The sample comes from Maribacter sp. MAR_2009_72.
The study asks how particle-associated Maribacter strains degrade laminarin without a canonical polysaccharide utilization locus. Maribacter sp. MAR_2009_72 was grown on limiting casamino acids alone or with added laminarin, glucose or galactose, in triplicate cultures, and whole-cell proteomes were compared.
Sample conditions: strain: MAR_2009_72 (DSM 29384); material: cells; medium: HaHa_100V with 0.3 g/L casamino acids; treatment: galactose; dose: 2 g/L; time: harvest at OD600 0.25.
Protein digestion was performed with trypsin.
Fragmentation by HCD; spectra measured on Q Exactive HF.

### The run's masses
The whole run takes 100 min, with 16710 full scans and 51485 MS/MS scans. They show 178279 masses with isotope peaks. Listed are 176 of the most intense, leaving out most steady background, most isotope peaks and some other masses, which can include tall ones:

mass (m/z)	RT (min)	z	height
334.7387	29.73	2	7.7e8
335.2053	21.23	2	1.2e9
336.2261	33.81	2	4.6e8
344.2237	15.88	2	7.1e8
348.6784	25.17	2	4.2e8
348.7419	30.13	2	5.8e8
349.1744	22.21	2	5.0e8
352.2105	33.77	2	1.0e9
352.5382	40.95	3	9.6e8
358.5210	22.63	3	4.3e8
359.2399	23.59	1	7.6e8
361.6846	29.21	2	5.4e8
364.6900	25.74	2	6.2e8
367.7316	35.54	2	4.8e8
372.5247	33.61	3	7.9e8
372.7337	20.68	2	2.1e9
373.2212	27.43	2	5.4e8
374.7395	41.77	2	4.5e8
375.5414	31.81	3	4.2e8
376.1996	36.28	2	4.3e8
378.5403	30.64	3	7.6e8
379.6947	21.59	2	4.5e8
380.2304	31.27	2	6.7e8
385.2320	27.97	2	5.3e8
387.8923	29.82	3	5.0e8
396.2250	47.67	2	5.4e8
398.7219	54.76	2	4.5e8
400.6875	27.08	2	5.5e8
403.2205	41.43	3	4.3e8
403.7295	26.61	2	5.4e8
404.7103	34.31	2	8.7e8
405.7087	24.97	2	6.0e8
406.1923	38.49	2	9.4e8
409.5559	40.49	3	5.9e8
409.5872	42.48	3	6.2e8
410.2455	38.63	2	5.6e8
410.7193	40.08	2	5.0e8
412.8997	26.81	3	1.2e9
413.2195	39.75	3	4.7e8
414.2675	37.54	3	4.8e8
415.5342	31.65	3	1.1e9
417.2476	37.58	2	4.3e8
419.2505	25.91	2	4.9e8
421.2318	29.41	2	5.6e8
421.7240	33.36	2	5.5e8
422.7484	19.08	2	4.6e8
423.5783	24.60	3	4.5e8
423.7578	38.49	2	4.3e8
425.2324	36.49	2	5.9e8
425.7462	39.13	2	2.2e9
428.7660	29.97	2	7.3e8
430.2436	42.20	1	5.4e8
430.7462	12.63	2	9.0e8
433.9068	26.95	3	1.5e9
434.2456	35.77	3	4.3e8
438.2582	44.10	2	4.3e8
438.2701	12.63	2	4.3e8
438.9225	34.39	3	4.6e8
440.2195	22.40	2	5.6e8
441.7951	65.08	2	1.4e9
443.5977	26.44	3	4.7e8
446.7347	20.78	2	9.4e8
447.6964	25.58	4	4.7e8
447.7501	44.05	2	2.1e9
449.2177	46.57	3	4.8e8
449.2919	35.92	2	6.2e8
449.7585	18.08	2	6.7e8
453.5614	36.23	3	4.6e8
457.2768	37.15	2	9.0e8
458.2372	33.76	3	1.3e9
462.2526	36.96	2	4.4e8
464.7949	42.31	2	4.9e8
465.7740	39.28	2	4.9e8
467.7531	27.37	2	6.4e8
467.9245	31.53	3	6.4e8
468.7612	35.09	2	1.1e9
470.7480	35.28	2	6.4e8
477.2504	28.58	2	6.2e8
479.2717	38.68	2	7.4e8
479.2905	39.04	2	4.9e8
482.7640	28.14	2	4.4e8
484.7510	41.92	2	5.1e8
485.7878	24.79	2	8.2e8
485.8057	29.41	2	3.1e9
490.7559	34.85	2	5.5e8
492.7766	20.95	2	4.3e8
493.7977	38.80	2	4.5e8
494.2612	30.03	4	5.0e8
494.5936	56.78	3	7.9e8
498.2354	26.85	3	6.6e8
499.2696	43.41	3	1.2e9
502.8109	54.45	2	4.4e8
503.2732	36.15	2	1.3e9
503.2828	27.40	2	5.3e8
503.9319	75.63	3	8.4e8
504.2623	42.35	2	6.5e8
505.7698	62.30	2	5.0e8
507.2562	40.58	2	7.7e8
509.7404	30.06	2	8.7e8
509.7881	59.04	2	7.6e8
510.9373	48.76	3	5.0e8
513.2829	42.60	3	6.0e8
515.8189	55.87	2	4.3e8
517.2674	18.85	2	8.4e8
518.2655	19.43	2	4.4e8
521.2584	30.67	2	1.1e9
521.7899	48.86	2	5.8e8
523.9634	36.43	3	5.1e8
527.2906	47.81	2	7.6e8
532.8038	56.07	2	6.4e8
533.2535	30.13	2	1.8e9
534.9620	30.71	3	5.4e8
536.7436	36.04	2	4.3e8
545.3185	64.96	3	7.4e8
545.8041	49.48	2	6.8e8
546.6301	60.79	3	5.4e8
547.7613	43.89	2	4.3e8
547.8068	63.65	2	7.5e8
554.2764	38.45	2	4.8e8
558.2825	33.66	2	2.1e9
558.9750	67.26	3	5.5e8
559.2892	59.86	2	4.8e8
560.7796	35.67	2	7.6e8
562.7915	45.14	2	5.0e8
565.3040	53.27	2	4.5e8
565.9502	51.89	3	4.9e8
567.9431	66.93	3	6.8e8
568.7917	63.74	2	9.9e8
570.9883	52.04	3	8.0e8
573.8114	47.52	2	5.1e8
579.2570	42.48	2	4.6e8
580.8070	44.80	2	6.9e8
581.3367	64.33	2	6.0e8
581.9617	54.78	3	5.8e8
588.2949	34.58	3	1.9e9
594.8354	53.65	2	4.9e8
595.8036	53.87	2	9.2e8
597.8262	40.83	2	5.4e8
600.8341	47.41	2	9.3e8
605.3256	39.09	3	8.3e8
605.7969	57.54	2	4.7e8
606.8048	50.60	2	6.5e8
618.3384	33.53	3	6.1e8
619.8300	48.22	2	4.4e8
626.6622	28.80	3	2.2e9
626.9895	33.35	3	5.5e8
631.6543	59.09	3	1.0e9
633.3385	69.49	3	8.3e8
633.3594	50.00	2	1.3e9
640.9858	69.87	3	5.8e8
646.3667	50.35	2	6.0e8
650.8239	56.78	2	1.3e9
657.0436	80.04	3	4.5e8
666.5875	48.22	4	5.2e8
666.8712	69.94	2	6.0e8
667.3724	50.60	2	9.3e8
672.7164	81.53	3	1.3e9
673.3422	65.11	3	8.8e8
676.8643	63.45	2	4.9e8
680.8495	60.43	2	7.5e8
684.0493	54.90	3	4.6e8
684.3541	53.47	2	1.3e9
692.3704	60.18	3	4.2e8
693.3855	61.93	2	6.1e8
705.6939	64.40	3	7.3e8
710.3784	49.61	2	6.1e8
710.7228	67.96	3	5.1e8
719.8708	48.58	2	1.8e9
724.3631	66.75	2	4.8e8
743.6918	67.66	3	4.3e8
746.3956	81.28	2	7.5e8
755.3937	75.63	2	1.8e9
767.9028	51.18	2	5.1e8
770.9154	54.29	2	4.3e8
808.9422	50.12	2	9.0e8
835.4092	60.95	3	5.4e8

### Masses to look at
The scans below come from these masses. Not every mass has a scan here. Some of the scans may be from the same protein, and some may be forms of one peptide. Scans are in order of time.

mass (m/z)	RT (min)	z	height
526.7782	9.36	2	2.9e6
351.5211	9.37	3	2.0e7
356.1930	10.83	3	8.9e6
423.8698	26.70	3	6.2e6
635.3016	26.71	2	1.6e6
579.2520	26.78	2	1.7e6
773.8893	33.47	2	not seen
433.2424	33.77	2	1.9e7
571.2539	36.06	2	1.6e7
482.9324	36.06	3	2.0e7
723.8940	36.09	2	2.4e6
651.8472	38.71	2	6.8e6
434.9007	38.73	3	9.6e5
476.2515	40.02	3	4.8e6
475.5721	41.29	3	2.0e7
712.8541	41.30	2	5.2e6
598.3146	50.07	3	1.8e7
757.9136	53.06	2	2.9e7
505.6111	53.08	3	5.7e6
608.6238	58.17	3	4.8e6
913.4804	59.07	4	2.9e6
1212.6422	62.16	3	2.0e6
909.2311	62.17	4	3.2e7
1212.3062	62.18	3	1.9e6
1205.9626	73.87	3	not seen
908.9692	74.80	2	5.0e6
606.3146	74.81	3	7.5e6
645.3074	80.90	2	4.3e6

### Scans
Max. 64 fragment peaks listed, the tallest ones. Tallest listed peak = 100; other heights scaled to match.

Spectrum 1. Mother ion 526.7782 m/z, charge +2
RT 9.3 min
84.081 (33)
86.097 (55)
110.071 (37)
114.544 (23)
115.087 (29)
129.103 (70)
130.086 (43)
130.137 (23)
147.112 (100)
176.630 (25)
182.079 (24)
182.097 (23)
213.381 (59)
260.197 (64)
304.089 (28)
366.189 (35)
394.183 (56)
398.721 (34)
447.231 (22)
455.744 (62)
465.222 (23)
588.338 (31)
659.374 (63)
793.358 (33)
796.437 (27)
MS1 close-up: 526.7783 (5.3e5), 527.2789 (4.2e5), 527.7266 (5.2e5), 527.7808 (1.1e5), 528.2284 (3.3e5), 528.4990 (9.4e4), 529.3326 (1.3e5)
Call: AANHAAQELK, probable; alternatively AANHAAEQLK, unlikely
The evidence is split between these peptides.
Identified fragments under the best match: {"84.081": "Imm-K-17", "86.097": "Imm-L/I", "110.071": "Imm-H", "115.087": "a(2)", "129.103": "y(1)-18", "130.086": "y(1)-17", "147.112": "y(1)", "260.197": "y(2)", "366.189": "a(4)", "394.183": "b(4)", "398.721": "y(7)(2+)", "447.231": "y(8)-17(2+)", "455.744": "y(8)(2+)", "465.222": "b(5)", "588.338": "y(5)", "659.374": "y(6)", "793.358": "b(8)", "796.437": "y(7)"}

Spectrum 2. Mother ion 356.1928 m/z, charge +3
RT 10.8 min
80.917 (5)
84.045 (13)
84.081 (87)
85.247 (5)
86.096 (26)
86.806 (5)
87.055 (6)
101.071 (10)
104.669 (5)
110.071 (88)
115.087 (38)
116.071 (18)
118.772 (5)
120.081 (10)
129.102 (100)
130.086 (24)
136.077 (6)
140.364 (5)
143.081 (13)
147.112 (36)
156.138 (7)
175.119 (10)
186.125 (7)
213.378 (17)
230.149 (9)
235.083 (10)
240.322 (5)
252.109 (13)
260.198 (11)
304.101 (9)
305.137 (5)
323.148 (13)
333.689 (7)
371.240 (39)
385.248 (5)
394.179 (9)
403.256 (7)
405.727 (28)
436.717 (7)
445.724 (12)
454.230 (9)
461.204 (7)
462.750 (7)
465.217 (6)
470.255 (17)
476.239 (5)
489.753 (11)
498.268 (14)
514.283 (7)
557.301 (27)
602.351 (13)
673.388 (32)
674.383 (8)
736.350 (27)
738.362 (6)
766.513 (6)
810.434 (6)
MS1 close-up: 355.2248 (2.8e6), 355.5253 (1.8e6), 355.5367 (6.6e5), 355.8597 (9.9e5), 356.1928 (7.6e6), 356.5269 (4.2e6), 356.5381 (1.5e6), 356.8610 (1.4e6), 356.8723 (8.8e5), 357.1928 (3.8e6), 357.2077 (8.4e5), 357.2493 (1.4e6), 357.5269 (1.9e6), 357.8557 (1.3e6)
Against scan 1, the neutral mass is about 14.01 Da heavier. Recurring here: scan 1's b(4), b(5), y(1) and y(2). Moved by the same mass, divided by the ion's charge: scan 1's y(5) to 602.351, y(6) to 673.388, y(7)(2+) to 405.727, y(8)(2+) to 462.750.
Call: AANHAAQE(+14.02)LK, probable
Identified fragments: {"84.045": "Imm-Q-17", "84.081": "Imm-K-17", "86.096": "Imm-L/I", "87.055": "Imm-N", "101.071": "Imm-Q", "110.071": "Imm-H", "115.087": "a(2)", "129.102": "y(1)-18", "130.086": "y(1)-17", "143.081": "b(2)", "147.112": "y(1)", "252.109": "internal NH", "260.198": "y(2)", "323.148": "internal ANH", "385.248": "y(3)-18", "394.179": "b(4)", "403.256": "y(3)", "405.727": "y(7)(2+)", "454.230": "y(8)-17(2+)", "462.750": "y(8)(2+)", "465.217": "b(5)", "489.753": "y(9)-17(2+)", "498.268": "y(9)(2+)", "514.283": "y(4)-17", "602.351": "y(5)", "673.388": "y(6)"}

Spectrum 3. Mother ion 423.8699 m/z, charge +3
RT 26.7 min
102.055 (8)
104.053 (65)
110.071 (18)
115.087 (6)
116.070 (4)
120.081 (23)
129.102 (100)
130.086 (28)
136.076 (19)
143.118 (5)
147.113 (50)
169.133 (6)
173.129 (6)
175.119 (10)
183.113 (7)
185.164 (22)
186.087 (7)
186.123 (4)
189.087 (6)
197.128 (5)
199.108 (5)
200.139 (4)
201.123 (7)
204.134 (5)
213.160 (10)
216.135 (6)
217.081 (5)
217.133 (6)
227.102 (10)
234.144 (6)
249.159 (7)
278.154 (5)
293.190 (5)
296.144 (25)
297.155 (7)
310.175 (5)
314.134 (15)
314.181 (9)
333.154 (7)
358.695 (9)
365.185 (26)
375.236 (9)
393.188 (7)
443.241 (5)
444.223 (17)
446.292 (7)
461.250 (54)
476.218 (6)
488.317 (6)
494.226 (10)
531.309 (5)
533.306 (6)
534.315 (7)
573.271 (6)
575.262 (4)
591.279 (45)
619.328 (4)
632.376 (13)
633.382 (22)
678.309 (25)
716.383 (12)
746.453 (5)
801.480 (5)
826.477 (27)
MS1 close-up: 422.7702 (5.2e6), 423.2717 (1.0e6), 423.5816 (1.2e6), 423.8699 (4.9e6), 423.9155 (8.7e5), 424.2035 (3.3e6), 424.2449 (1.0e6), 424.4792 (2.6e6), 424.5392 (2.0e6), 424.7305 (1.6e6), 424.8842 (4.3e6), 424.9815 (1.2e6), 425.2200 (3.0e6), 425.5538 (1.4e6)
Call: KGQFMSPESMK, confident
Source protein: 3-deoxy-8-phosphooctulonate synthase (SAMN05192545_2505, A0ABY0UPC5, Maribacter dokdonensis)
Identified fragments: {"102.055": "Imm-E", "104.053": "Imm-M", "120.081": "Imm-F", "129.102": "y(1)-18", "130.086": "y(1)-17", "147.113": "y(1)", "186.087": "internal GQ", "186.123": "b(2)", "189.087": "internal ES-28", "199.108": "internal PE-28", "217.081": "internal ES", "227.102": "internal PE", "278.154": "y(2)", "296.144": "y(5)(2+)", "297.155": "b(3)-17", "314.134": "internal SPE", "314.181": "b(3)", "333.154": "internal GQF", "365.185": "y(3)", "443.241": "b(4)-18", "444.223": "b(4)-17", "461.250": "b(4)", "476.218": "y(4)-18", "494.226": "y(4)", "573.271": "y(5)-18", "575.262": "b(5)-17", "591.279": "y(5)", "678.309": "y(6)"}

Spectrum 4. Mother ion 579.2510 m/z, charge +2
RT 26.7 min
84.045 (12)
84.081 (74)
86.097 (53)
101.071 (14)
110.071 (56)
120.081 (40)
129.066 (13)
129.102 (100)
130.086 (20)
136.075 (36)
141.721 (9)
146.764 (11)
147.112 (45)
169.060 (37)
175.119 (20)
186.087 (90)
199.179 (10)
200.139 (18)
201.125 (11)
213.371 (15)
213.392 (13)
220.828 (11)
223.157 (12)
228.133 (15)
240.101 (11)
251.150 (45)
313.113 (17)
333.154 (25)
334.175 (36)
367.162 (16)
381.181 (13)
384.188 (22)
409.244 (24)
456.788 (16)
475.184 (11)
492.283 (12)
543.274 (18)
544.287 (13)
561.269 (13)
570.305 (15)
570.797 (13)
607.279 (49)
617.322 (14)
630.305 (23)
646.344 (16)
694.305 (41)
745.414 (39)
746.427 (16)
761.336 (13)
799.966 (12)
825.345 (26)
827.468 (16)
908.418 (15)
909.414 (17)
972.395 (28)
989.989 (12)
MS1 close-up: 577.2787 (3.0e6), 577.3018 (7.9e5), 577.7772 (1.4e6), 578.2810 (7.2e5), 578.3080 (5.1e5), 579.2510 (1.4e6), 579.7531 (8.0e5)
Call: GQFMSPESM(+15.99)K, confident
Source protein: 3-deoxy-8-phosphooctulonate synthase (SAMN05192545_2505, A0ABY0UPC5, Maribacter dokdonensis)
Identified fragments: {"84.045": "Imm-E-18", "84.081": "Imm-K-17", "101.071": "Imm-Q", "120.081": "Imm-F", "129.102": "y(1)-18", "130.086": "y(1)-17", "147.112": "y(1)", "169.060": "b(2)-17", "186.087": "b(2)", "333.154": "b(3)", "381.181": "y(3)", "543.274": "y(5)-64", "607.279": "y(5)", "630.305": "y(6)-64", "694.305": "y(6)", "825.345": "y(7)", "908.418": "y(8)-64", "909.414": "y(8)-64 iso1"}

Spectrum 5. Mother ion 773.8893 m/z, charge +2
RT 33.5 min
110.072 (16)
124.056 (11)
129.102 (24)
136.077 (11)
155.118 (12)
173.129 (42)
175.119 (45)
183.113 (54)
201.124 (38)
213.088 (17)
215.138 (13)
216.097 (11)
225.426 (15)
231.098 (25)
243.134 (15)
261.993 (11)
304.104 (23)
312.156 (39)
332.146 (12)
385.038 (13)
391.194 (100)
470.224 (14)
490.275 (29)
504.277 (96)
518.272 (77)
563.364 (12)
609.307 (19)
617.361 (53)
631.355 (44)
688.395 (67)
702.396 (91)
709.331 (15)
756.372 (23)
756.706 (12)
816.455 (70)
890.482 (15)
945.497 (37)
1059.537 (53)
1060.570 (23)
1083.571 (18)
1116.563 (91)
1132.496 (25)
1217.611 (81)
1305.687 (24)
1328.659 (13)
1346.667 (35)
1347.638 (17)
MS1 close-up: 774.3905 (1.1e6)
Call: VTETGNEQAIITDR, confident
Source protein: 3-deoxy-8-phosphooctulonate synthase (SAMN05192545_2505, A0ABY0UPC5, Maribacter dokdonensis)
Identified fragments: {"173.129": "a(2)", "175.119": "y(1)", "183.113": "b(2)-18", "201.124": "b(2)", "213.088": "internal TE-18", "215.138": "internal IT", "231.098": "internal TE", "312.156": "b(3)-18", "332.146": "internal TET", "391.194": "y(3)", "470.224": "b(5)-18", "504.277": "y(4)", "609.307": "y(11)(2+)", "617.361": "y(5)", "688.395": "y(6)", "816.455": "y(7)", "945.497": "y(8)", "1059.537": "y(9)", "1116.563": "y(10)", "1217.611": "y(11)"}

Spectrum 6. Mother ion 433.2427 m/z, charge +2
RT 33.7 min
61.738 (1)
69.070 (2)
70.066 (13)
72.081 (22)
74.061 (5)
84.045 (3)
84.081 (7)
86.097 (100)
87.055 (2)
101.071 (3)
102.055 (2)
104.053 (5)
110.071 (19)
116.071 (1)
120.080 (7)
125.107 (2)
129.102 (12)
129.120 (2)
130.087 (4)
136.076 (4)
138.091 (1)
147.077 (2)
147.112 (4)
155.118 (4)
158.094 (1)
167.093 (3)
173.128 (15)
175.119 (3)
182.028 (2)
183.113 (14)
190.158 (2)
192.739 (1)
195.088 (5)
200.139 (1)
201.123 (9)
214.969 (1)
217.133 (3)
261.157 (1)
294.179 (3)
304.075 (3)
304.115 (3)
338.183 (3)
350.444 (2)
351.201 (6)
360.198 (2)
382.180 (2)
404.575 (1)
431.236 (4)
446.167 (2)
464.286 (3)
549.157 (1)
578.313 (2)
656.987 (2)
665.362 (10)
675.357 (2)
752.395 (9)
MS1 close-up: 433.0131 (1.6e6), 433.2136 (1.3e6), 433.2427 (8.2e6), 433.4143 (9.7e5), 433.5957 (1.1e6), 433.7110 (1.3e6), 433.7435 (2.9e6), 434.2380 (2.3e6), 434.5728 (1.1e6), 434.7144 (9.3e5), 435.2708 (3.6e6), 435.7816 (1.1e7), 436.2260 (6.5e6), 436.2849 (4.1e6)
Call: LSSNLGFK, confident
Identified fragments: {"84.081": "Imm-K-17", "86.097": "Imm-L/I", "87.055": "Imm-N", "120.080": "Imm-F", "129.102": "y(1)-18", "130.087": "y(1)-17", "147.112": "y(1)", "173.128": "a(2)", "183.113": "b(2)-18", "201.123": "b(2)", "294.179": "y(2)", "351.201": "y(3)", "464.286": "y(4)", "665.362": "y(6)", "752.395": "y(7)"}

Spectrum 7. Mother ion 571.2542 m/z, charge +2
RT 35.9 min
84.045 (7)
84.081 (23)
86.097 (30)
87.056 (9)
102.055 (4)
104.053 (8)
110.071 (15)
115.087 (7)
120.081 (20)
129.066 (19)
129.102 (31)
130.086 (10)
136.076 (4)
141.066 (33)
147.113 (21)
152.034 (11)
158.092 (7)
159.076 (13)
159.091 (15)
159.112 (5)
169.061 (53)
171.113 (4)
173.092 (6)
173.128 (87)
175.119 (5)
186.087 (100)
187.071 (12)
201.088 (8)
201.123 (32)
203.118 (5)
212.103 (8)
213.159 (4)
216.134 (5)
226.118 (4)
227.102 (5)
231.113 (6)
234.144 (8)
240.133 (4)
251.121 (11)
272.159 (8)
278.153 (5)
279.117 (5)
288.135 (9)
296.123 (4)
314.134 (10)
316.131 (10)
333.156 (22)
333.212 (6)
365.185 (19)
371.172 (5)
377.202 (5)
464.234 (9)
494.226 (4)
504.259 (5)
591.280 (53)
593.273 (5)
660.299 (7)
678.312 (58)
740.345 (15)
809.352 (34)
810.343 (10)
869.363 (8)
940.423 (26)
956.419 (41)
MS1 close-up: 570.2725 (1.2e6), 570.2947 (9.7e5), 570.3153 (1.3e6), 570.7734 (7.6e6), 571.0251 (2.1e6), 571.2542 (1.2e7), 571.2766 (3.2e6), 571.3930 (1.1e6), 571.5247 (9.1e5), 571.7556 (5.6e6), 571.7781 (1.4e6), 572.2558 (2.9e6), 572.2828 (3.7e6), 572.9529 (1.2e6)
Against scan 4, this peptide measures about 15.99 Da lighter. Shared peaks include scan 4's b(2), b(3) and y(1). Moved by the same mass: scan 4's y(3) to 365.185, y(5) to 591.280, y(6) to 678.312, y(7) to 809.352.
Call: GQFMSPESMK, confident
Source protein: 3-deoxy-8-phosphooctulonate synthase (SAMN05192545_2505, A0ABY0UPC5, Maribacter dokdonensis)
Identified fragments: {"84.045": "Imm-E-18", "84.081": "Imm-K-17", "102.055": "Imm-E", "104.053": "Imm-M", "120.081": "Imm-F", "129.102": "y(1)-18", "130.086": "y(1)-17", "147.113": "y(1)", "158.092": "a(2)", "169.061": "b(2)-17", "186.087": "b(2)", "227.102": "internal PE", "251.121": "internal FM-28", "278.153": "y(2)", "279.117": "internal FM", "296.123": "internal SPE-18", "314.134": "internal SPE", "316.131": "b(3)-17", "333.156": "b(3)", "365.185": "y(3)", "494.226": "y(4)", "591.280": "y(5)", "660.299": "y(6)-18", "678.312": "y(6)", "809.352": "y(7)", "956.419": "y(8)"}
Likely co-fragmented peptide: SLAEFESTEK, charge 2, m/z 570.77; its peaks: b(2) 201.123, b(3) 272.159, y(3) 377.202, y(4) 464.234, y(5) 593.273, y(6) 740.345, y(8) 940.423

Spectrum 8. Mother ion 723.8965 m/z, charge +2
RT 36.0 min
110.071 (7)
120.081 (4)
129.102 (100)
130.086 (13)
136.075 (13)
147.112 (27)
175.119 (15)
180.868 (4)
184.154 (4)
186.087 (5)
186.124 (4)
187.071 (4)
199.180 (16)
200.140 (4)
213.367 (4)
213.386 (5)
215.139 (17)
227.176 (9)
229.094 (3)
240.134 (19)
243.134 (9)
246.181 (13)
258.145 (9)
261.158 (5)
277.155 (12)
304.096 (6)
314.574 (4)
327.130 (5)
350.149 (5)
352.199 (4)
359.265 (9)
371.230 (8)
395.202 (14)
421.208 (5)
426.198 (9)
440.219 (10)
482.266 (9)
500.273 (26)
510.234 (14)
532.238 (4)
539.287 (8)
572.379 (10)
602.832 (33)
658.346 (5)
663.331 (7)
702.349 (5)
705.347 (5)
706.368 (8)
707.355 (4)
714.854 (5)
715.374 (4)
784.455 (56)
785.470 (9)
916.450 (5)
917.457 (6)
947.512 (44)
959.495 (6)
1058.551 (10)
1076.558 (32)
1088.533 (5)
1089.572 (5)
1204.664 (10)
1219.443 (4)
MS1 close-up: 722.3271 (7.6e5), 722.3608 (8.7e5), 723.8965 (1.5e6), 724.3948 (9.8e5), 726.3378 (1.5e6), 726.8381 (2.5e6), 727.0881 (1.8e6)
Call: LEKEYPDNVLVK, confident
Identified fragments: {"129.102": "y(1)-18", "130.086": "y(1)-17", "136.075": "Imm-Y", "147.112": "y(1)", "215.139": "a(2)", "240.134": "internal EK-18", "243.134": "b(2)", "246.181": "y(2)", "258.145": "internal EK", "327.130": "internal PDN", "359.265": "y(3)", "371.230": "b(3)", "421.208": "internal KEY", "426.198": "internal PDNV", "482.266": "b(4)-18", "500.273": "b(4)", "572.379": "y(5)", "602.832": "y(10)(2+)", "658.346": "y(11)-18(2+)", "663.331": "b(5)", "715.374": "parent-17(2+)", "784.455": "y(7)", "947.512": "y(8)", "1058.551": "y(9)-18", "1076.558": "y(9)", "1088.533": "b(9)", "1204.664": "y(10)"}

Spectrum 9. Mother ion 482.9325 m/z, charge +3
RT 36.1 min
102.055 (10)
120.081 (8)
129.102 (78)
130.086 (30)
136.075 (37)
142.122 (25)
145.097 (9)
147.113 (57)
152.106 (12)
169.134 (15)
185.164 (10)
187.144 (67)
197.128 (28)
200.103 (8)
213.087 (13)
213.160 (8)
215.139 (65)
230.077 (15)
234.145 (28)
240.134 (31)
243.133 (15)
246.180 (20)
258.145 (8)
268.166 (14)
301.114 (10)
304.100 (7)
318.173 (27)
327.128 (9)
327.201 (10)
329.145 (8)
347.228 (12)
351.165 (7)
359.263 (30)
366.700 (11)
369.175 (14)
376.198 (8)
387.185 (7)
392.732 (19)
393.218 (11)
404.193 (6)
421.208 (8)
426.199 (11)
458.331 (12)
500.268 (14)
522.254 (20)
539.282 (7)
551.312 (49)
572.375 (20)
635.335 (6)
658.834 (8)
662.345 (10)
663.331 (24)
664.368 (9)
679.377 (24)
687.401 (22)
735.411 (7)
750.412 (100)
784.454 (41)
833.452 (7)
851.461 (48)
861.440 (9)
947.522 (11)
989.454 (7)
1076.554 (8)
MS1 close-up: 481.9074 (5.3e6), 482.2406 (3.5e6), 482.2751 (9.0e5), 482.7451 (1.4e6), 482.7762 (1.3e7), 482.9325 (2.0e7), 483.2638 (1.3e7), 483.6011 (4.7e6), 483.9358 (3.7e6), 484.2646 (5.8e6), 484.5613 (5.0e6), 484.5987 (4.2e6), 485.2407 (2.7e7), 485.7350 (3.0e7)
The same neutral mass as scan 8, in a different charge state and at about the same time. The peaks in common include scan 8's b(5), y(1), y(2), y(3), y(5), y(7), y(8) and y(9).
Call: LEKEYPDNVLVK, confident
Identified fragments: {"102.055": "Imm-E", "129.102": "y(1)-18", "130.086": "y(1)-17", "136.075": "Imm-Y", "147.113": "y(1)", "215.139": "a(2)", "243.133": "b(2)", "246.180": "y(2)", "327.128": "internal PDN", "327.201": "internal NVL", "329.145": "internal DNV", "359.263": "y(3)", "369.175": "internal EKE-18", "387.185": "internal EKE", "392.732": "y(7)(2+)", "421.208": "internal KEY", "426.199": "internal PDNV", "458.331": "y(4)", "500.268": "b(4)", "539.282": "internal PDNVL", "572.375": "y(5)", "635.335": "a(5)", "658.834": "y(11)-17(2+)", "663.331": "b(5)", "687.401": "y(6)", "784.454": "y(7)", "947.522": "y(8)", "989.454": "b(8)", "1076.554": "y(9)"}

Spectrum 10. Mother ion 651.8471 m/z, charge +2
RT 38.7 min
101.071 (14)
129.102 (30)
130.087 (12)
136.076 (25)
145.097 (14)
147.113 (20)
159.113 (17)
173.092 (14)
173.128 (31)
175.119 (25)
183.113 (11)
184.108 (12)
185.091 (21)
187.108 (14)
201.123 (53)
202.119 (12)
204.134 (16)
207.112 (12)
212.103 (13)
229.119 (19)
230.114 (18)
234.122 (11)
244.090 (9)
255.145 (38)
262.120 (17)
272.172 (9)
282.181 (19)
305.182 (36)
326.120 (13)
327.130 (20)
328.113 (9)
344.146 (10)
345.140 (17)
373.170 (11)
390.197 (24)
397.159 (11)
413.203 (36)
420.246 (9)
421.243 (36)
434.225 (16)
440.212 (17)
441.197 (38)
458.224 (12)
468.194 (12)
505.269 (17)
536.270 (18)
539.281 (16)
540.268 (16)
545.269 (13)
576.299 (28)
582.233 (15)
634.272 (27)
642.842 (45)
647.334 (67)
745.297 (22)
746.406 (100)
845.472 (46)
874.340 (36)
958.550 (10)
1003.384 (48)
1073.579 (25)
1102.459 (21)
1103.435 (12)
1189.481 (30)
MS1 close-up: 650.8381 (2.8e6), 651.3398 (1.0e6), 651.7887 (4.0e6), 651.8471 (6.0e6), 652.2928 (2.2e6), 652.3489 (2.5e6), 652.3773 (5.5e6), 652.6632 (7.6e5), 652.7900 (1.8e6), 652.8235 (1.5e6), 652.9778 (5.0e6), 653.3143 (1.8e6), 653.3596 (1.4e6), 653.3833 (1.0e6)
Call: QTDLVVAAAETGK, confident
Source protein: 3-deoxy-8-phosphooctulonate synthase (SAMN05192545_2505, A0ABY0UPC5, Maribacter dokdonensis)
Identified fragments: {"101.071": "a(1)", "129.102": "y(1)-18", "130.087": "y(1)-17", "147.113": "y(1)", "187.108": "y(2)-17", "201.123": "internal DL-28", "202.119": "a(2)", "204.134": "y(2)", "212.103": "b(2)-18", "229.119": "internal DL", "230.114": "b(2)", "305.182": "y(3)", "327.130": "b(3)-18", "328.113": "b(3)-17", "345.140": "b(3)", "373.170": "internal AAET", "434.225": "y(4)", "440.212": "b(4)-18", "441.197": "b(4)-17", "458.224": "b(4)", "505.269": "y(5)", "539.281": "b(5)-18", "540.268": "b(5)-17", "576.299": "y(6)", "642.842": "parent-18(2+)", "647.334": "y(7)", "746.406": "y(8)", "845.472": "y(9)", "958.550": "y(10)", "1073.579": "y(11)"}

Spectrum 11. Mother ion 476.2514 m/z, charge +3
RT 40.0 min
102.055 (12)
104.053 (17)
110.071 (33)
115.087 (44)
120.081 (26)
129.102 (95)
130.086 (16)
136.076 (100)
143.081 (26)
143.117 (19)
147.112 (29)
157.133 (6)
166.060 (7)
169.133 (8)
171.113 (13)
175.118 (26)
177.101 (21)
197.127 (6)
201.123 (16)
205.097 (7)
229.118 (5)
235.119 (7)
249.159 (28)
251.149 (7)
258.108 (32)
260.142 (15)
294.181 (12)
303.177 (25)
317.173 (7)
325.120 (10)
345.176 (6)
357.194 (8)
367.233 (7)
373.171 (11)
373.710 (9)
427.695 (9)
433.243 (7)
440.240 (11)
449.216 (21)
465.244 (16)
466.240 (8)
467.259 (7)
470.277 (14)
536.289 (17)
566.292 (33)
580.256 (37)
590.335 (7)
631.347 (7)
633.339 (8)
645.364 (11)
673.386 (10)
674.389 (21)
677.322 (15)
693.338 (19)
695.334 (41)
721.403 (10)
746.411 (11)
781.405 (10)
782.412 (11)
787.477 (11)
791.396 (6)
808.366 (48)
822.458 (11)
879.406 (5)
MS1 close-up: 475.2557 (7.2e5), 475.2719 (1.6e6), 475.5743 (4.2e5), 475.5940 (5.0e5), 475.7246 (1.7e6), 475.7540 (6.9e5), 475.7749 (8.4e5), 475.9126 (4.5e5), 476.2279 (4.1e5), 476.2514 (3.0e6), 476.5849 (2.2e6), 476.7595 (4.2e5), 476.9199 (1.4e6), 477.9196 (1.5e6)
Call: MKIYPVETGNFK, confident
Identified fragments: {"102.055": "Imm-E", "104.053": "Imm-M", "120.081": "Imm-F", "129.102": "y(1)-18", "130.086": "y(1)-17", "136.076": "Imm-Y", "147.112": "y(1)", "260.142": "b(2)", "294.181": "y(2)", "317.173": "b(5)(2+)", "465.244": "y(4)", "536.289": "b(4)", "566.292": "y(5)", "633.339": "b(5)", "677.322": "y(6)-18", "695.334": "y(6)"}

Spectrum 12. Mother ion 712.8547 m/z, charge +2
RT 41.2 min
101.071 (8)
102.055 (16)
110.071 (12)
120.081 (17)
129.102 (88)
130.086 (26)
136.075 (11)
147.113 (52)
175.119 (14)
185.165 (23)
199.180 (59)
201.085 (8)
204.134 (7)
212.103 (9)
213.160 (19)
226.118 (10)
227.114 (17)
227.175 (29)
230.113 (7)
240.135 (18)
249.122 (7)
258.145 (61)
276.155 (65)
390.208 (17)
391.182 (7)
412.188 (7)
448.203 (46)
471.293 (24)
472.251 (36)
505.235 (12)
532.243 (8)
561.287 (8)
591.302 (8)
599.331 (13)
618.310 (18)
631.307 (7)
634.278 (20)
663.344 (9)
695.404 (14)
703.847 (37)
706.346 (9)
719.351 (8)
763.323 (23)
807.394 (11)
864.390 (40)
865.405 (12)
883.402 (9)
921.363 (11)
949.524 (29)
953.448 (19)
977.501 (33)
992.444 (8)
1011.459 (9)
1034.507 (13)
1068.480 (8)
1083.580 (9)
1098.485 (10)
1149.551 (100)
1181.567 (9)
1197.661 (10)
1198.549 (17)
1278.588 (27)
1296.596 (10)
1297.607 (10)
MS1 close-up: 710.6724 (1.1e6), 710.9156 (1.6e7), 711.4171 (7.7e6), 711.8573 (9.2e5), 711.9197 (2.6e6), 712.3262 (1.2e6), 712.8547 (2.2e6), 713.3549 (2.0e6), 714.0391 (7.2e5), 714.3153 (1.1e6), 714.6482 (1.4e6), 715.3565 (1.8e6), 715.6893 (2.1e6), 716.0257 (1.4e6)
Call: SRLDSFTGIGDEK, confident
Source protein: 3-deoxy-8-phosphooctulonate synthase (SAMN05192545_2505, A0ABY0UPC5, Maribacter dokdonensis)
Identified fragments: {"102.055": "Imm-E", "120.081": "Imm-F", "129.102": "y(1)-18", "130.086": "y(1)-17", "147.113": "y(1)", "227.114": "b(2)-17", "249.122": "internal FT", "258.145": "y(2)-18", "276.155": "y(2)", "391.182": "y(3)", "448.203": "y(4)", "472.251": "b(4)", "561.287": "y(5)", "618.310": "y(6)", "703.847": "parent-18(2+)", "706.346": "b(6)", "719.351": "y(7)", "807.394": "b(7)", "953.448": "y(9)", "977.501": "b(9)", "1068.480": "y(10)", "1149.551": "b(11)", "1181.567": "y(11)", "1278.588": "b(12)"}

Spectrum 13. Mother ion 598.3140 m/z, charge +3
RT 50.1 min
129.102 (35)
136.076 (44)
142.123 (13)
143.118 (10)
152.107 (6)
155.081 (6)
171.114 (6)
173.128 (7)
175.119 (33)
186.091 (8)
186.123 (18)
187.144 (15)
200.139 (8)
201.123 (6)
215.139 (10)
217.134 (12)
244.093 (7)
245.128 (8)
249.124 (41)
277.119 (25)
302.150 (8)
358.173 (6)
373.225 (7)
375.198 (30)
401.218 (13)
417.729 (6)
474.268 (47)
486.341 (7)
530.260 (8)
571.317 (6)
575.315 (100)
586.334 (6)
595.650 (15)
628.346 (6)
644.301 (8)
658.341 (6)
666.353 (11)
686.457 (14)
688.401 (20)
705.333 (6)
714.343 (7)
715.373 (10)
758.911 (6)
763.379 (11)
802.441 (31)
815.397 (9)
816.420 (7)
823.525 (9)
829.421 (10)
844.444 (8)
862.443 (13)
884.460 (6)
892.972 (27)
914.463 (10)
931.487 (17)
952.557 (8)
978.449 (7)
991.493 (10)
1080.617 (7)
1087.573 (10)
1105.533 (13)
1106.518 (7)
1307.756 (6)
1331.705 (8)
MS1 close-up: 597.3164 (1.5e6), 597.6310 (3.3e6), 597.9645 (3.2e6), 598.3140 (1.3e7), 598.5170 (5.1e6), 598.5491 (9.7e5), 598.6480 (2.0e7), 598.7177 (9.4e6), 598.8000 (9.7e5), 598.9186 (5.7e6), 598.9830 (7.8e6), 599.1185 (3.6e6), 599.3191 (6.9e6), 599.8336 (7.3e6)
Call: FEGKPFGVENLTVAER, confident
Identified fragments: {"143.118": "internal VA-28", "171.114": "internal VA", "173.128": "internal TV-28", "175.119": "y(1)", "186.123": "internal GK", "187.144": "internal LT-28", "201.123": "internal TV", "215.139": "internal LT", "217.134": "internal PF-28", "244.093": "internal EN", "245.128": "internal PF", "249.124": "a(2)", "277.119": "b(2)", "302.150": "internal PFG", "358.173": "y(3)-17", "373.225": "internal KPF", "375.198": "y(3)", "401.218": "internal PFGV", "474.268": "y(4)", "530.260": "internal PFGVE", "575.315": "y(5)", "644.301": "internal PFGVEN", "666.353": "y(12)(2+)", "688.401": "y(6)", "758.911": "y(14)(2+)", "763.379": "b(7)", "802.441": "y(7)", "844.444": "b(8)-18", "862.443": "b(8)", "914.463": "y(8)-17", "931.487": "y(8)", "991.493": "b(9)", "1087.573": "y(10)", "1105.533": "b(10)", "1331.705": "y(12)"}

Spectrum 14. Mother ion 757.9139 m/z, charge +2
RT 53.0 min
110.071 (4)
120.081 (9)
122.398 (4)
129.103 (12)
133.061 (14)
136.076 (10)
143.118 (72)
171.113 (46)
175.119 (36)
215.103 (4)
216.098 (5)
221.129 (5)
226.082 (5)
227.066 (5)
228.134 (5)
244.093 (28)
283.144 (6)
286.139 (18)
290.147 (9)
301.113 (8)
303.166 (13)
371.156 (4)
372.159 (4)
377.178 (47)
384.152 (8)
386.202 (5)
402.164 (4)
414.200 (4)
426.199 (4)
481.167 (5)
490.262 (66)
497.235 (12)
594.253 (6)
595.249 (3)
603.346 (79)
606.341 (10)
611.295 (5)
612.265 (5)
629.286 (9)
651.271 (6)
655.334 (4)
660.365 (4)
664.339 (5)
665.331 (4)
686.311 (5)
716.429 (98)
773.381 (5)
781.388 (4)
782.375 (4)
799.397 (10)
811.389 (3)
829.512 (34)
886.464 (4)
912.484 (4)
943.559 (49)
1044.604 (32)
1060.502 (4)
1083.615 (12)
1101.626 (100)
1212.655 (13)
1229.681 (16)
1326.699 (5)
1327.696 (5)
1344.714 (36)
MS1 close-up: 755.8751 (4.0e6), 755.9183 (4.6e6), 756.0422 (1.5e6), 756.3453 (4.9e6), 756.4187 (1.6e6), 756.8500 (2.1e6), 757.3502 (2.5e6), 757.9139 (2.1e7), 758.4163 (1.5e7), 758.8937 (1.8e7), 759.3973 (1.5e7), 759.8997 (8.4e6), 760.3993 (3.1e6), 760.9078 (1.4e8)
Call: AVDQGTNIIILSDR, confident
Identified fragments: {"143.118": "a(2)", "171.113": "b(2)", "175.119": "y(1)", "215.103": "internal VD", "216.098": "internal TN", "228.134": "internal NI", "244.093": "internal DQ", "286.139": "b(3)", "290.147": "y(2)", "301.113": "internal DQG", "377.178": "y(3)", "386.202": "a(4)", "402.164": "internal DQGT", "414.200": "b(4)", "490.262": "y(4)", "603.346": "y(5)", "606.341": "y(11)-18(2+)", "686.311": "b(7)", "716.429": "y(6)", "781.388": "b(8)-18", "782.375": "b(8)-17", "799.397": "b(8)", "829.512": "y(7)", "912.484": "b(9)", "943.559": "y(8)", "1044.604": "y(9)", "1083.615": "y(10)-18", "1101.626": "y(10)", "1212.655": "y(11)-17", "1229.681": "y(11)", "1326.699": "y(12)-18", "1327.696": "y(12)-17", "1344.714": "y(12)"}

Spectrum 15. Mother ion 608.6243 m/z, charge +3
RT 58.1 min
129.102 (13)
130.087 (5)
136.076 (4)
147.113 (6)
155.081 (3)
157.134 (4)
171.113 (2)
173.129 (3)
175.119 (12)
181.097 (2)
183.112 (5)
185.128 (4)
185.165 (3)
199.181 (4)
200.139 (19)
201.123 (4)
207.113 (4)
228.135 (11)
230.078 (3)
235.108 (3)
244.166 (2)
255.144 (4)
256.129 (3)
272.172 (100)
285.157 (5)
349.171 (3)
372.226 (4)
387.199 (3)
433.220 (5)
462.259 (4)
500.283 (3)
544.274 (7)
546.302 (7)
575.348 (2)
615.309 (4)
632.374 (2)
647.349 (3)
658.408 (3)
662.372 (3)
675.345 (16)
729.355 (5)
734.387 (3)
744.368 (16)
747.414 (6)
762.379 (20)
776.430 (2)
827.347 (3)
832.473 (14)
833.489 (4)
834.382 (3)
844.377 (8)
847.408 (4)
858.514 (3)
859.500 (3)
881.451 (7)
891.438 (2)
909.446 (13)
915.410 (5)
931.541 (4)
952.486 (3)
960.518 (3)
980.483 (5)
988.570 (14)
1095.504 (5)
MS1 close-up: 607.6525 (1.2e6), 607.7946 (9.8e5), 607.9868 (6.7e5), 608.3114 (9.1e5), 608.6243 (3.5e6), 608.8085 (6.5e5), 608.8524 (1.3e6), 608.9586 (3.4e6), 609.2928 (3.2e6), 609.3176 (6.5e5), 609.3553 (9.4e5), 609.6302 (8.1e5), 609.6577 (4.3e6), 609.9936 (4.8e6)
Call: RFELESFADNDIDPR, confident
Identified fragments: {"175.119": "y(1)", "207.113": "internal SF-28", "230.078": "internal DN", "235.108": "internal SF", "255.144": "y(2)-17", "272.172": "y(2)", "387.199": "y(3)", "433.220": "b(3)", "500.283": "y(4)", "546.302": "b(4)", "615.309": "y(5)", "647.349": "a(5)", "675.345": "b(5)", "729.355": "y(6)", "734.387": "a(6)", "744.368": "b(6)-18", "762.379": "b(6)", "827.347": "y(7)-17", "834.382": "y(14)(2+)", "844.377": "y(7)", "881.451": "a(7)", "891.438": "b(7)-18", "909.446": "b(7)", "915.410": "y(8)", "952.486": "a(8)", "980.483": "b(8)", "1095.504": "b(9)"}

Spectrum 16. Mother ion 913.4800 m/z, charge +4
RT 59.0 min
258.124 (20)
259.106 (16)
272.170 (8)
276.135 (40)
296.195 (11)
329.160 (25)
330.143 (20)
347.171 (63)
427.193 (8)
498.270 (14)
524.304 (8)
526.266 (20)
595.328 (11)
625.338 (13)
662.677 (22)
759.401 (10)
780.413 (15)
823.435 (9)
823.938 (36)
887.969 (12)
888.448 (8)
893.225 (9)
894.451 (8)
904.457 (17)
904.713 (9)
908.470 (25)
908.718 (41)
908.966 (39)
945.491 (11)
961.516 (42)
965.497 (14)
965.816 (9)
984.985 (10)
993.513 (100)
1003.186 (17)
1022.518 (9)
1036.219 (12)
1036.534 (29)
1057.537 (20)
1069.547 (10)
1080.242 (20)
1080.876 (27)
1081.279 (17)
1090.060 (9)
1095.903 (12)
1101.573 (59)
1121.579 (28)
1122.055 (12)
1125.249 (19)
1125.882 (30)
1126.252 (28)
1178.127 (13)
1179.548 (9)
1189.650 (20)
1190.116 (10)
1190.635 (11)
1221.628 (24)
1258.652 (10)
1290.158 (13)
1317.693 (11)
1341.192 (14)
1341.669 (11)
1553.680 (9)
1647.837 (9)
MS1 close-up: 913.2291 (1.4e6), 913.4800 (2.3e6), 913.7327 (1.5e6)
Call: QFAPVVLDVTHSLQQPNQSSGVTGGRPALIGTM(+15.99)AR isolated at M+2, probable
Source protein: 3-deoxy-8-phosphooctulonate synthase (SAMN05192545_2505, A0ABY0UPC5, Maribacter dokdonensis)
Identified fragments: {"258.124": "b(2)-18", "259.106": "b(2)-17", "276.135": "b(2)", "296.195": "internal PVV", "329.160": "b(3)-18", "330.143": "b(3)-17", "347.171": "b(3)", "427.193": "b(4)-17", "524.304": "internal PVVLD", "526.266": "b(5)-17", "595.328": "b(11)-18(2+)", "625.338": "b(6)-17", "662.677": "y(20)(3+)", "759.401": "b(14)-18(2+)", "780.413": "y(16)(2+)", "823.435": "b(15)-18(2+)", "823.938": "y(17)(2+)", "887.969": "y(18)(2+)", "908.470": "parent-18(4+)", "908.718": "parent-17(4+)", "908.966": "parent-17(4+) iso1", "961.516": "y(20)-64(2+)", "965.497": "y(28)(3+)", "984.985": "y(20)-17(2+)", "993.513": "y(20)(2+)", "1003.186": "y(29)(3+)", "1036.219": "y(30)(3+)", "1036.534": "b(19)-18(2+)", "1057.537": "y(21)(2+)", "1101.573": "y(32)(3+)", "1121.579": "y(22)(2+)", "1125.249": "y(33)(3+)", "1178.127": "y(23)(2+)", "1189.650": "b(11)-18", "1190.635": "b(11)-17", "1221.628": "y(24)(2+)", "1290.158": "y(25)(2+)"}

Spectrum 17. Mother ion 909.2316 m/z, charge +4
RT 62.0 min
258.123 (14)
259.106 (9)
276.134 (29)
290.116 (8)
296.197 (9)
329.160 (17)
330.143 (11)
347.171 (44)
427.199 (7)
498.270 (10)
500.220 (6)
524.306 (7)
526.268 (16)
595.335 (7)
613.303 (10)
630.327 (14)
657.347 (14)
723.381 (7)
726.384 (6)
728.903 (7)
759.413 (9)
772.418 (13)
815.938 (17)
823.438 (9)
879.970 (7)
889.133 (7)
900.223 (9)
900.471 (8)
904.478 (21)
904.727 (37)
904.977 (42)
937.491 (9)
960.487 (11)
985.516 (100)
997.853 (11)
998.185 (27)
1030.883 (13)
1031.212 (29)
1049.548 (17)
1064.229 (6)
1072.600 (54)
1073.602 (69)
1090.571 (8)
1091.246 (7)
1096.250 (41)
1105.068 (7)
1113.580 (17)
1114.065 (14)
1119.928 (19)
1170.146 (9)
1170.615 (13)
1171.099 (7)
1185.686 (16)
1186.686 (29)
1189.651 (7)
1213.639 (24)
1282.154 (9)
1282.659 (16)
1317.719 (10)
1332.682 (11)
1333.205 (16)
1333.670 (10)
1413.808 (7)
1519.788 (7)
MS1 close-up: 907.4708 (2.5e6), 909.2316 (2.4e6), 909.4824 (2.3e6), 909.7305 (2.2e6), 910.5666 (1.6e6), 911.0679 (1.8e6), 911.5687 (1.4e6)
Call: QFAPVVLDVTHSLQQPNQSSGVTGGRPALIGTMAR isolated at M+1, probable
Source protein: 3-deoxy-8-phosphooctulonate synthase (SAMN05192545_2505, A0ABY0UPC5, Maribacter dokdonensis)
Identified fragments: {"258.123": "b(2)-18", "259.106": "b(2)-17", "276.134": "b(2)", "290.116": "internal GTM", "296.197": "internal PVV", "329.160": "b(3)-18", "330.143": "b(3)-17", "347.171": "b(3)", "427.199": "b(4)-17", "524.306": "internal PVVLD", "526.268": "b(5)-17", "657.347": "y(20)(3+)", "728.903": "y(15)(2+)", "759.413": "b(14)-18(2+)", "772.418": "y(16)(2+)", "815.938": "y(17)(2+)", "823.438": "b(15)-18(2+)", "879.970": "y(18)(2+)", "904.478": "parent-18(4+)", "904.727": "parent-17(4+)", "904.977": "parent-17(4+) iso1", "985.516": "y(20)(2+)", "997.853": "y(29)(3+)", "998.185": "y(29)(3+) iso1", "1030.883": "y(30)(3+)", "1031.212": "y(30)(3+) iso1", "1049.548": "y(21)(2+)", "1096.250": "y(32)(3+)", "1105.068": "y(22)-17(2+)", "1113.580": "y(22)(2+)", "1119.928": "y(33)(3+)", "1189.651": "b(11)-18", "1213.639": "y(24)(2+)", "1282.154": "y(25)(2+)", "1282.659": "y(25)(2+) iso1", "1332.682": "y(26)(2+)"}

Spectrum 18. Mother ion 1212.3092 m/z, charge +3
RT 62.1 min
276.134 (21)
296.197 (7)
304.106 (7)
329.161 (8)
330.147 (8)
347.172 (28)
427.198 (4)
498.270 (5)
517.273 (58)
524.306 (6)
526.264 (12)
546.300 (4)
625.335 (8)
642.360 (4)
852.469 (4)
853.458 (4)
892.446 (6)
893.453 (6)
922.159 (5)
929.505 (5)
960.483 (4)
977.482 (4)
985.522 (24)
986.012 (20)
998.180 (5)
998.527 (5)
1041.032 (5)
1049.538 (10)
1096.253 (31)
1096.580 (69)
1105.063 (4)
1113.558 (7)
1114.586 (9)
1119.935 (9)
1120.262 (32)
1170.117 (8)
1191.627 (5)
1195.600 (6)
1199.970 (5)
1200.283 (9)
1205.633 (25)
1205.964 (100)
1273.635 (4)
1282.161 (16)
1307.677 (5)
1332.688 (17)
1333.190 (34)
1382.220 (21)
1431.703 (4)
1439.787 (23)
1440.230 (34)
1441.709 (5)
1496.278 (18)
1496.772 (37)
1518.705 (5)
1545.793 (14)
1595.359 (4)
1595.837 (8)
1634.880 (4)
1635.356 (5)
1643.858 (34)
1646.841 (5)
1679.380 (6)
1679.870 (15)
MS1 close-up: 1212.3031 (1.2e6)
Call: QFAPVVLDVTHSLQQPNQSSGVTGGRPALIGTMAR isolated at M+2, probable
Source protein: 3-deoxy-8-phosphooctulonate synthase (SAMN05192545_2505, A0ABY0UPC5, Maribacter dokdonensis)
Identified fragments: {"276.134": "b(2)", "296.197": "internal PVV", "329.161": "b(3)-18", "330.147": "b(3)-17", "347.172": "b(3)", "427.198": "b(4)-17", "524.306": "internal PVVLD", "526.264": "b(5)-17", "625.335": "b(6)-17", "642.360": "b(6)", "852.469": "b(8)-18", "853.458": "b(8)-17", "929.505": "y(9)", "985.522": "y(20)(2+)", "1041.032": "y(21)-17(2+)", "1049.538": "y(21)(2+)", "1096.253": "y(32)(3+)", "1096.580": "y(32)(3+) iso1", "1105.063": "y(22)-17(2+)", "1113.558": "y(22)(2+)", "1119.935": "y(33)(3+)", "1120.262": "y(33)(3+) iso1", "1170.117": "y(23)(2+)", "1205.633": "parent-18(3+)", "1205.964": "parent-17(3+)", "1273.635": "y(25)-17(2+)", "1282.161": "y(25)(2+)", "1332.688": "y(26)(2+)", "1333.190": "y(26)(2+) iso1", "1382.220": "y(27)(2+)", "1439.787": "y(15)-17", "1496.278": "y(29)(2+)", "1496.772": "y(29)(2+) iso1", "1545.793": "y(30)(2+)", "1595.359": "y(31)(2+)", "1634.880": "y(32)-18(2+)", "1635.356": "y(32)-17(2+)", "1643.858": "y(32)(2+)", "1646.841": "b(15)-17", "1679.380": "y(33)(2+)", "1679.870": "y(33)(2+) iso1"}

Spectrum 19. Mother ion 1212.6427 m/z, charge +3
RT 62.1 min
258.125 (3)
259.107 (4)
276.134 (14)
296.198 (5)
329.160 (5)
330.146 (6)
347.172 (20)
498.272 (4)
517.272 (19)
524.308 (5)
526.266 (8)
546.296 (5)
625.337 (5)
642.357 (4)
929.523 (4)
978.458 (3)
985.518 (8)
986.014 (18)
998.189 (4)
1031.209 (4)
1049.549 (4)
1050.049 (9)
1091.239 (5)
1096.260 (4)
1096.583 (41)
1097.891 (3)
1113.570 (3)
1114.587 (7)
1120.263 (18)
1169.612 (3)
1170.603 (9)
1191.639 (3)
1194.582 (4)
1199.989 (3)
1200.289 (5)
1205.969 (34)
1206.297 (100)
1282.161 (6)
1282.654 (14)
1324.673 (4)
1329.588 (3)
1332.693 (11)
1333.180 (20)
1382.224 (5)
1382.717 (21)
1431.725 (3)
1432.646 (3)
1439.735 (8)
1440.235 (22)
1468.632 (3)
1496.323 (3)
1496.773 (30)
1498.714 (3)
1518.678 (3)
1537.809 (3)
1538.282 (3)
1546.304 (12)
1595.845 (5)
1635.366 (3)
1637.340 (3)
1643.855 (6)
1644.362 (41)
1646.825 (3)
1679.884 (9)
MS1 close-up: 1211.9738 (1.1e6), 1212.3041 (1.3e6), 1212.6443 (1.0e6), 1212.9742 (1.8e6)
Call: QFAPVVLDVTHSLQ(+0.98)QPNQSSGVTGGRPALIGTMAR isolated at M+2, possible; alternatively QFAPVVLDVTHSLQQPN(+0.98)QSSGVTGGRPALIGTMAR isolated at M+2, unlikely; alternatively QFAPVVLDVTHSLQQ(+0.98)PNQSSGVTGGRPALIGTMAR isolated at M+2, unlikely; alternatively QFAPVVLDVTHSLQQPNQ(+0.98)SSGVTGGRPALIGTMAR isolated at M+2, unlikely
Source protein: 3-deoxy-8-phosphooctulonate synthase (SAMN05192545_2505, A0ABY0UPC5, Maribacter dokdonensis)
Identified fragments under the best match: {"258.125": "b(2)-18", "259.107": "b(2)-17", "276.134": "b(2)", "296.198": "internal PVV", "329.160": "b(3)-18", "330.146": "b(3)-17", "347.172": "b(3)", "524.308": "internal PVVLD", "526.266": "b(5)-17", "625.337": "b(6)-17", "642.357": "b(6)", "929.523": "y(9)", "985.518": "y(20)(2+)", "986.014": "y(20)(2+) iso1", "1049.549": "y(21)(2+)", "1050.049": "y(21)(2+) iso1", "1096.583": "y(32)(3+)", "1120.263": "y(33)(3+)", "1170.603": "y(23)(2+)", "1205.969": "parent-18(3+)", "1206.297": "parent-17(3+)", "1282.654": "y(25)(2+)", "1324.673": "y(26)-17(2+)", "1333.180": "y(26)(2+)", "1382.717": "y(27)(2+)", "1431.725": "y(28)-17(2+)", "1440.235": "y(28)(2+)", "1496.773": "y(29)(2+)", "1537.809": "y(30)-17(2+)", "1546.304": "y(30)(2+)", "1595.845": "y(31)(2+)", "1635.366": "y(32)-18(2+)", "1644.362": "y(32)(2+)", "1679.884": "y(33)(2+)"}

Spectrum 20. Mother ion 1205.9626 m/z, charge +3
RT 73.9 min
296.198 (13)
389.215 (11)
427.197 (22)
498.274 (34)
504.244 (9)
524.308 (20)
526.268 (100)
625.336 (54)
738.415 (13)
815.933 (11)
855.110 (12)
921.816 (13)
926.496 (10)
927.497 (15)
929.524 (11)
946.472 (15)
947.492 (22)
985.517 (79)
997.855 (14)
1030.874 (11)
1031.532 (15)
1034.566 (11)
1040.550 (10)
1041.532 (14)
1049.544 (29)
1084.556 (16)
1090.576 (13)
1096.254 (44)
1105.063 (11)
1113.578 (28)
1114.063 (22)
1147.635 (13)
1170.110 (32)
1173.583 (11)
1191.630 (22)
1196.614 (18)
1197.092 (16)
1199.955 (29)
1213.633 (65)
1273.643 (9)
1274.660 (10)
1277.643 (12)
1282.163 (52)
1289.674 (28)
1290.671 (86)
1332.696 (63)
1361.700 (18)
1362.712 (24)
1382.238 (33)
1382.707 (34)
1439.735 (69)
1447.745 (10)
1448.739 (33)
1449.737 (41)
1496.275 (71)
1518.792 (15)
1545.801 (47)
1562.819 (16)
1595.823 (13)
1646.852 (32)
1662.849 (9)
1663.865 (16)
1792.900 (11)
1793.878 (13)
Call: (-17.03)-QFAPVVLDVTHSLQQPNQSSGVTGGRPALIGTMAR, probable
Source protein: 3-deoxy-8-phosphooctulonate synthase (SAMN05192545_2505, A0ABY0UPC5, Maribacter dokdonensis)
Identified fragments: {"296.198": "internal PVV", "427.197": "b(4)", "498.274": "a(5)", "524.308": "internal PVVLD", "526.268": "b(5)", "625.336": "b(6)", "738.415": "b(7)", "815.933": "y(17)(2+)", "929.524": "y(9)", "985.517": "y(20)(2+)", "1040.550": "y(21)-18(2+)", "1049.544": "y(21)(2+)", "1096.254": "y(32)(3+)", "1105.063": "y(22)-17(2+)", "1113.578": "y(22)(2+)", "1170.110": "y(23)(2+)", "1173.583": "b(11)-17", "1199.955": "parent-18(3+)", "1213.633": "y(24)(2+)", "1273.643": "y(25)-17(2+)", "1277.643": "b(12)", "1282.163": "y(25)(2+)", "1332.696": "y(26)(2+)", "1382.238": "y(27)(2+)", "1439.735": "y(28)(2+)", "1496.275": "y(29)(2+)", "1518.792": "b(14)", "1545.801": "y(30)(2+)", "1646.852": "b(15)"}

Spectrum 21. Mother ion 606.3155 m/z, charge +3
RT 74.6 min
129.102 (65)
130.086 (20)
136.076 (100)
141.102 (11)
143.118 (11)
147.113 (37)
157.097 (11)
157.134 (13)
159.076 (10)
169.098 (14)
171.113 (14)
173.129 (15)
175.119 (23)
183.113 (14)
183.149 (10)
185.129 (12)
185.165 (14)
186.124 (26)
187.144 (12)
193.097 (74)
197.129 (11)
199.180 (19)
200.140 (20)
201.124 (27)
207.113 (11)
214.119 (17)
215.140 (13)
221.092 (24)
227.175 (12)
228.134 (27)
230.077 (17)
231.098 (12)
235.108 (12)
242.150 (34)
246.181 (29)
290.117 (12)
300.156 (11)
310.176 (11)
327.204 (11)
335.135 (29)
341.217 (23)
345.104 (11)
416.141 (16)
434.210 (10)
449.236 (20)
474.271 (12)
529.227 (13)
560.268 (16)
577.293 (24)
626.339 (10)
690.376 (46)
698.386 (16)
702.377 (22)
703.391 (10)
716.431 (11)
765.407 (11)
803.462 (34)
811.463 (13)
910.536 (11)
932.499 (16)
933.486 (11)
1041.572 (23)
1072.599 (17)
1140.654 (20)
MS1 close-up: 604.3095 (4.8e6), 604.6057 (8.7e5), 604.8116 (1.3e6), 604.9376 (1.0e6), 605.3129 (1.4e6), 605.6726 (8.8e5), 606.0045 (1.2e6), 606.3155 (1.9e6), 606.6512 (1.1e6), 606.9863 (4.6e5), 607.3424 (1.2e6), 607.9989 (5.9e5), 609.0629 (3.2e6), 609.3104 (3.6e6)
Call: NDDAILAATELLQNTSK, confident
Identified fragments: {"129.102": "y(1)-18", "130.086": "y(1)-17", "147.113": "y(1)", "230.077": "b(2)", "300.156": "internal DAI", "345.104": "b(3)", "416.141": "b(4)", "449.236": "y(4)", "529.227": "b(5)", "560.268": "y(5)-17", "577.293": "y(5)", "690.376": "y(6)", "803.462": "y(7)", "932.499": "y(8)"}

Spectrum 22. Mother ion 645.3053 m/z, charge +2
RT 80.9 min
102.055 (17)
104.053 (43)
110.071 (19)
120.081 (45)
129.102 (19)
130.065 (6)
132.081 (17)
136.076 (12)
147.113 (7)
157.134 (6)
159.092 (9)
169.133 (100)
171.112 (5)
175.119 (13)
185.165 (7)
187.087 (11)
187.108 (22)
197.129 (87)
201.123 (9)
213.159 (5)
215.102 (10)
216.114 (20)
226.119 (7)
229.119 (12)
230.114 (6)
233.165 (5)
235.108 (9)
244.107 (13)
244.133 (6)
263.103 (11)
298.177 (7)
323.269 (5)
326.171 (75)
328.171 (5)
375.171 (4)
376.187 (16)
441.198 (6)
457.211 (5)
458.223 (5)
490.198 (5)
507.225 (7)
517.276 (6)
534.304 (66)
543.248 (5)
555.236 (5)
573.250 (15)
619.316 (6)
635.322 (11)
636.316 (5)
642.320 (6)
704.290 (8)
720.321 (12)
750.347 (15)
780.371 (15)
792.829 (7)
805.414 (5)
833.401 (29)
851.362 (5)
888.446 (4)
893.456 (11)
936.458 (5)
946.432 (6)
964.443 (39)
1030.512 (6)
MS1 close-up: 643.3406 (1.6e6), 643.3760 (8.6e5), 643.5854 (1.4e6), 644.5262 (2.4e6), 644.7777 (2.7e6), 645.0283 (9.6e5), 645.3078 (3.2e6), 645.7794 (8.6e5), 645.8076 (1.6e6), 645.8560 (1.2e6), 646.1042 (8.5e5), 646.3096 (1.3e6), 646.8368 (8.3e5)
Call: none found

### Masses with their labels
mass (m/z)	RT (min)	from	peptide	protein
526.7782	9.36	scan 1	AANHAAQELK	-
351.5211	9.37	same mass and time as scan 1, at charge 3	AANHAAQELK	-
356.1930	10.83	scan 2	AANHAAQE(+14.02)LK	-
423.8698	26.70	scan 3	KGQFMSPESMK	3-deoxy-8-phosphooctulonate synthase (A0ABY0UPC5)
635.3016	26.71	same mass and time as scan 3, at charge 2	KGQFMSPESMK	3-deoxy-8-phosphooctulonate synthase (A0ABY0UPC5)
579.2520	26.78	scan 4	GQFMSPESM(+15.99)K	3-deoxy-8-phosphooctulonate synthase (A0ABY0UPC5)
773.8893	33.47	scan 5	VTETGNEQAIITDR	3-deoxy-8-phosphooctulonate synthase (A0ABY0UPC5)
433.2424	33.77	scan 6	LSSNLGFK	-
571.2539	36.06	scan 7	GQFMSPESMK	3-deoxy-8-phosphooctulonate synthase (A0ABY0UPC5)
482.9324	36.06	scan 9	LEKEYPDNVLVK	-
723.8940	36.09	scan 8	LEKEYPDNVLVK	-
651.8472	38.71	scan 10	QTDLVVAAAETGK	3-deoxy-8-phosphooctulonate synthase (A0ABY0UPC5)
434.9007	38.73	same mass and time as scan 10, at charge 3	QTDLVVAAAETGK	3-deoxy-8-phosphooctulonate synthase (A0ABY0UPC5)
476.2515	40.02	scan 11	MKIYPVETGNFK	-
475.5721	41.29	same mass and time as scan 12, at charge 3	SRLDSFTGIGDEK	3-deoxy-8-phosphooctulonate synthase (A0ABY0UPC5)
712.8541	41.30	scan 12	SRLDSFTGIGDEK	3-deoxy-8-phosphooctulonate synthase (A0ABY0UPC5)
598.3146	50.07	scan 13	FEGKPFGVENLTVAER	-
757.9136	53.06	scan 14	AVDQGTNIIILSDR	-
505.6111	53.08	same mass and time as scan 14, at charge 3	AVDQGTNIIILSDR	-
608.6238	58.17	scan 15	RFELESFADNDIDPR	-
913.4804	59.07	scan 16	QFAPVVLDVTHSLQQPNQSSGVTGGRPALIGTM(+15.99)AR isolated at M+2	3-deoxy-8-phosphooctulonate synthase (A0ABY0UPC5)
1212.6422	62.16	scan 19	QFAPVVLDVTHSLQ(+0.98)QPNQSSGVTGGRPALIGTMAR isolated at M+2 (uncertain)	3-deoxy-8-phosphooctulonate synthase (A0ABY0UPC5)
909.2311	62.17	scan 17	QFAPVVLDVTHSLQQPNQSSGVTGGRPALIGTMAR isolated at M+1	3-deoxy-8-phosphooctulonate synthase (A0ABY0UPC5)
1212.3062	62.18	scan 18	QFAPVVLDVTHSLQQPNQSSGVTGGRPALIGTMAR isolated at M+2	3-deoxy-8-phosphooctulonate synthase (A0ABY0UPC5)
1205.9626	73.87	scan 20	(-17.03)-QFAPVVLDVTHSLQQPNQSSGVTGGRPALIGTMAR	3-deoxy-8-phosphooctulonate synthase (A0ABY0UPC5)
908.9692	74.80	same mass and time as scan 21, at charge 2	NDDAILAATELLQNTSK	-
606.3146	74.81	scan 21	NDDAILAATELLQNTSK	-
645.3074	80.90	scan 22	not assigned	-

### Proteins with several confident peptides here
- Scans 3, 4, 5, 7, 10, 12, 16, 17, 18, 19 and 20: 6 peptides of 3-deoxy-8-phosphooctulonate synthase (SAMN05192545_2505, A0ABY0UPC5, Maribacter dokdonensis). These scans cover residues 62-74, 119-131, 137-147, 153-166 and 187-221 of its 272 residues.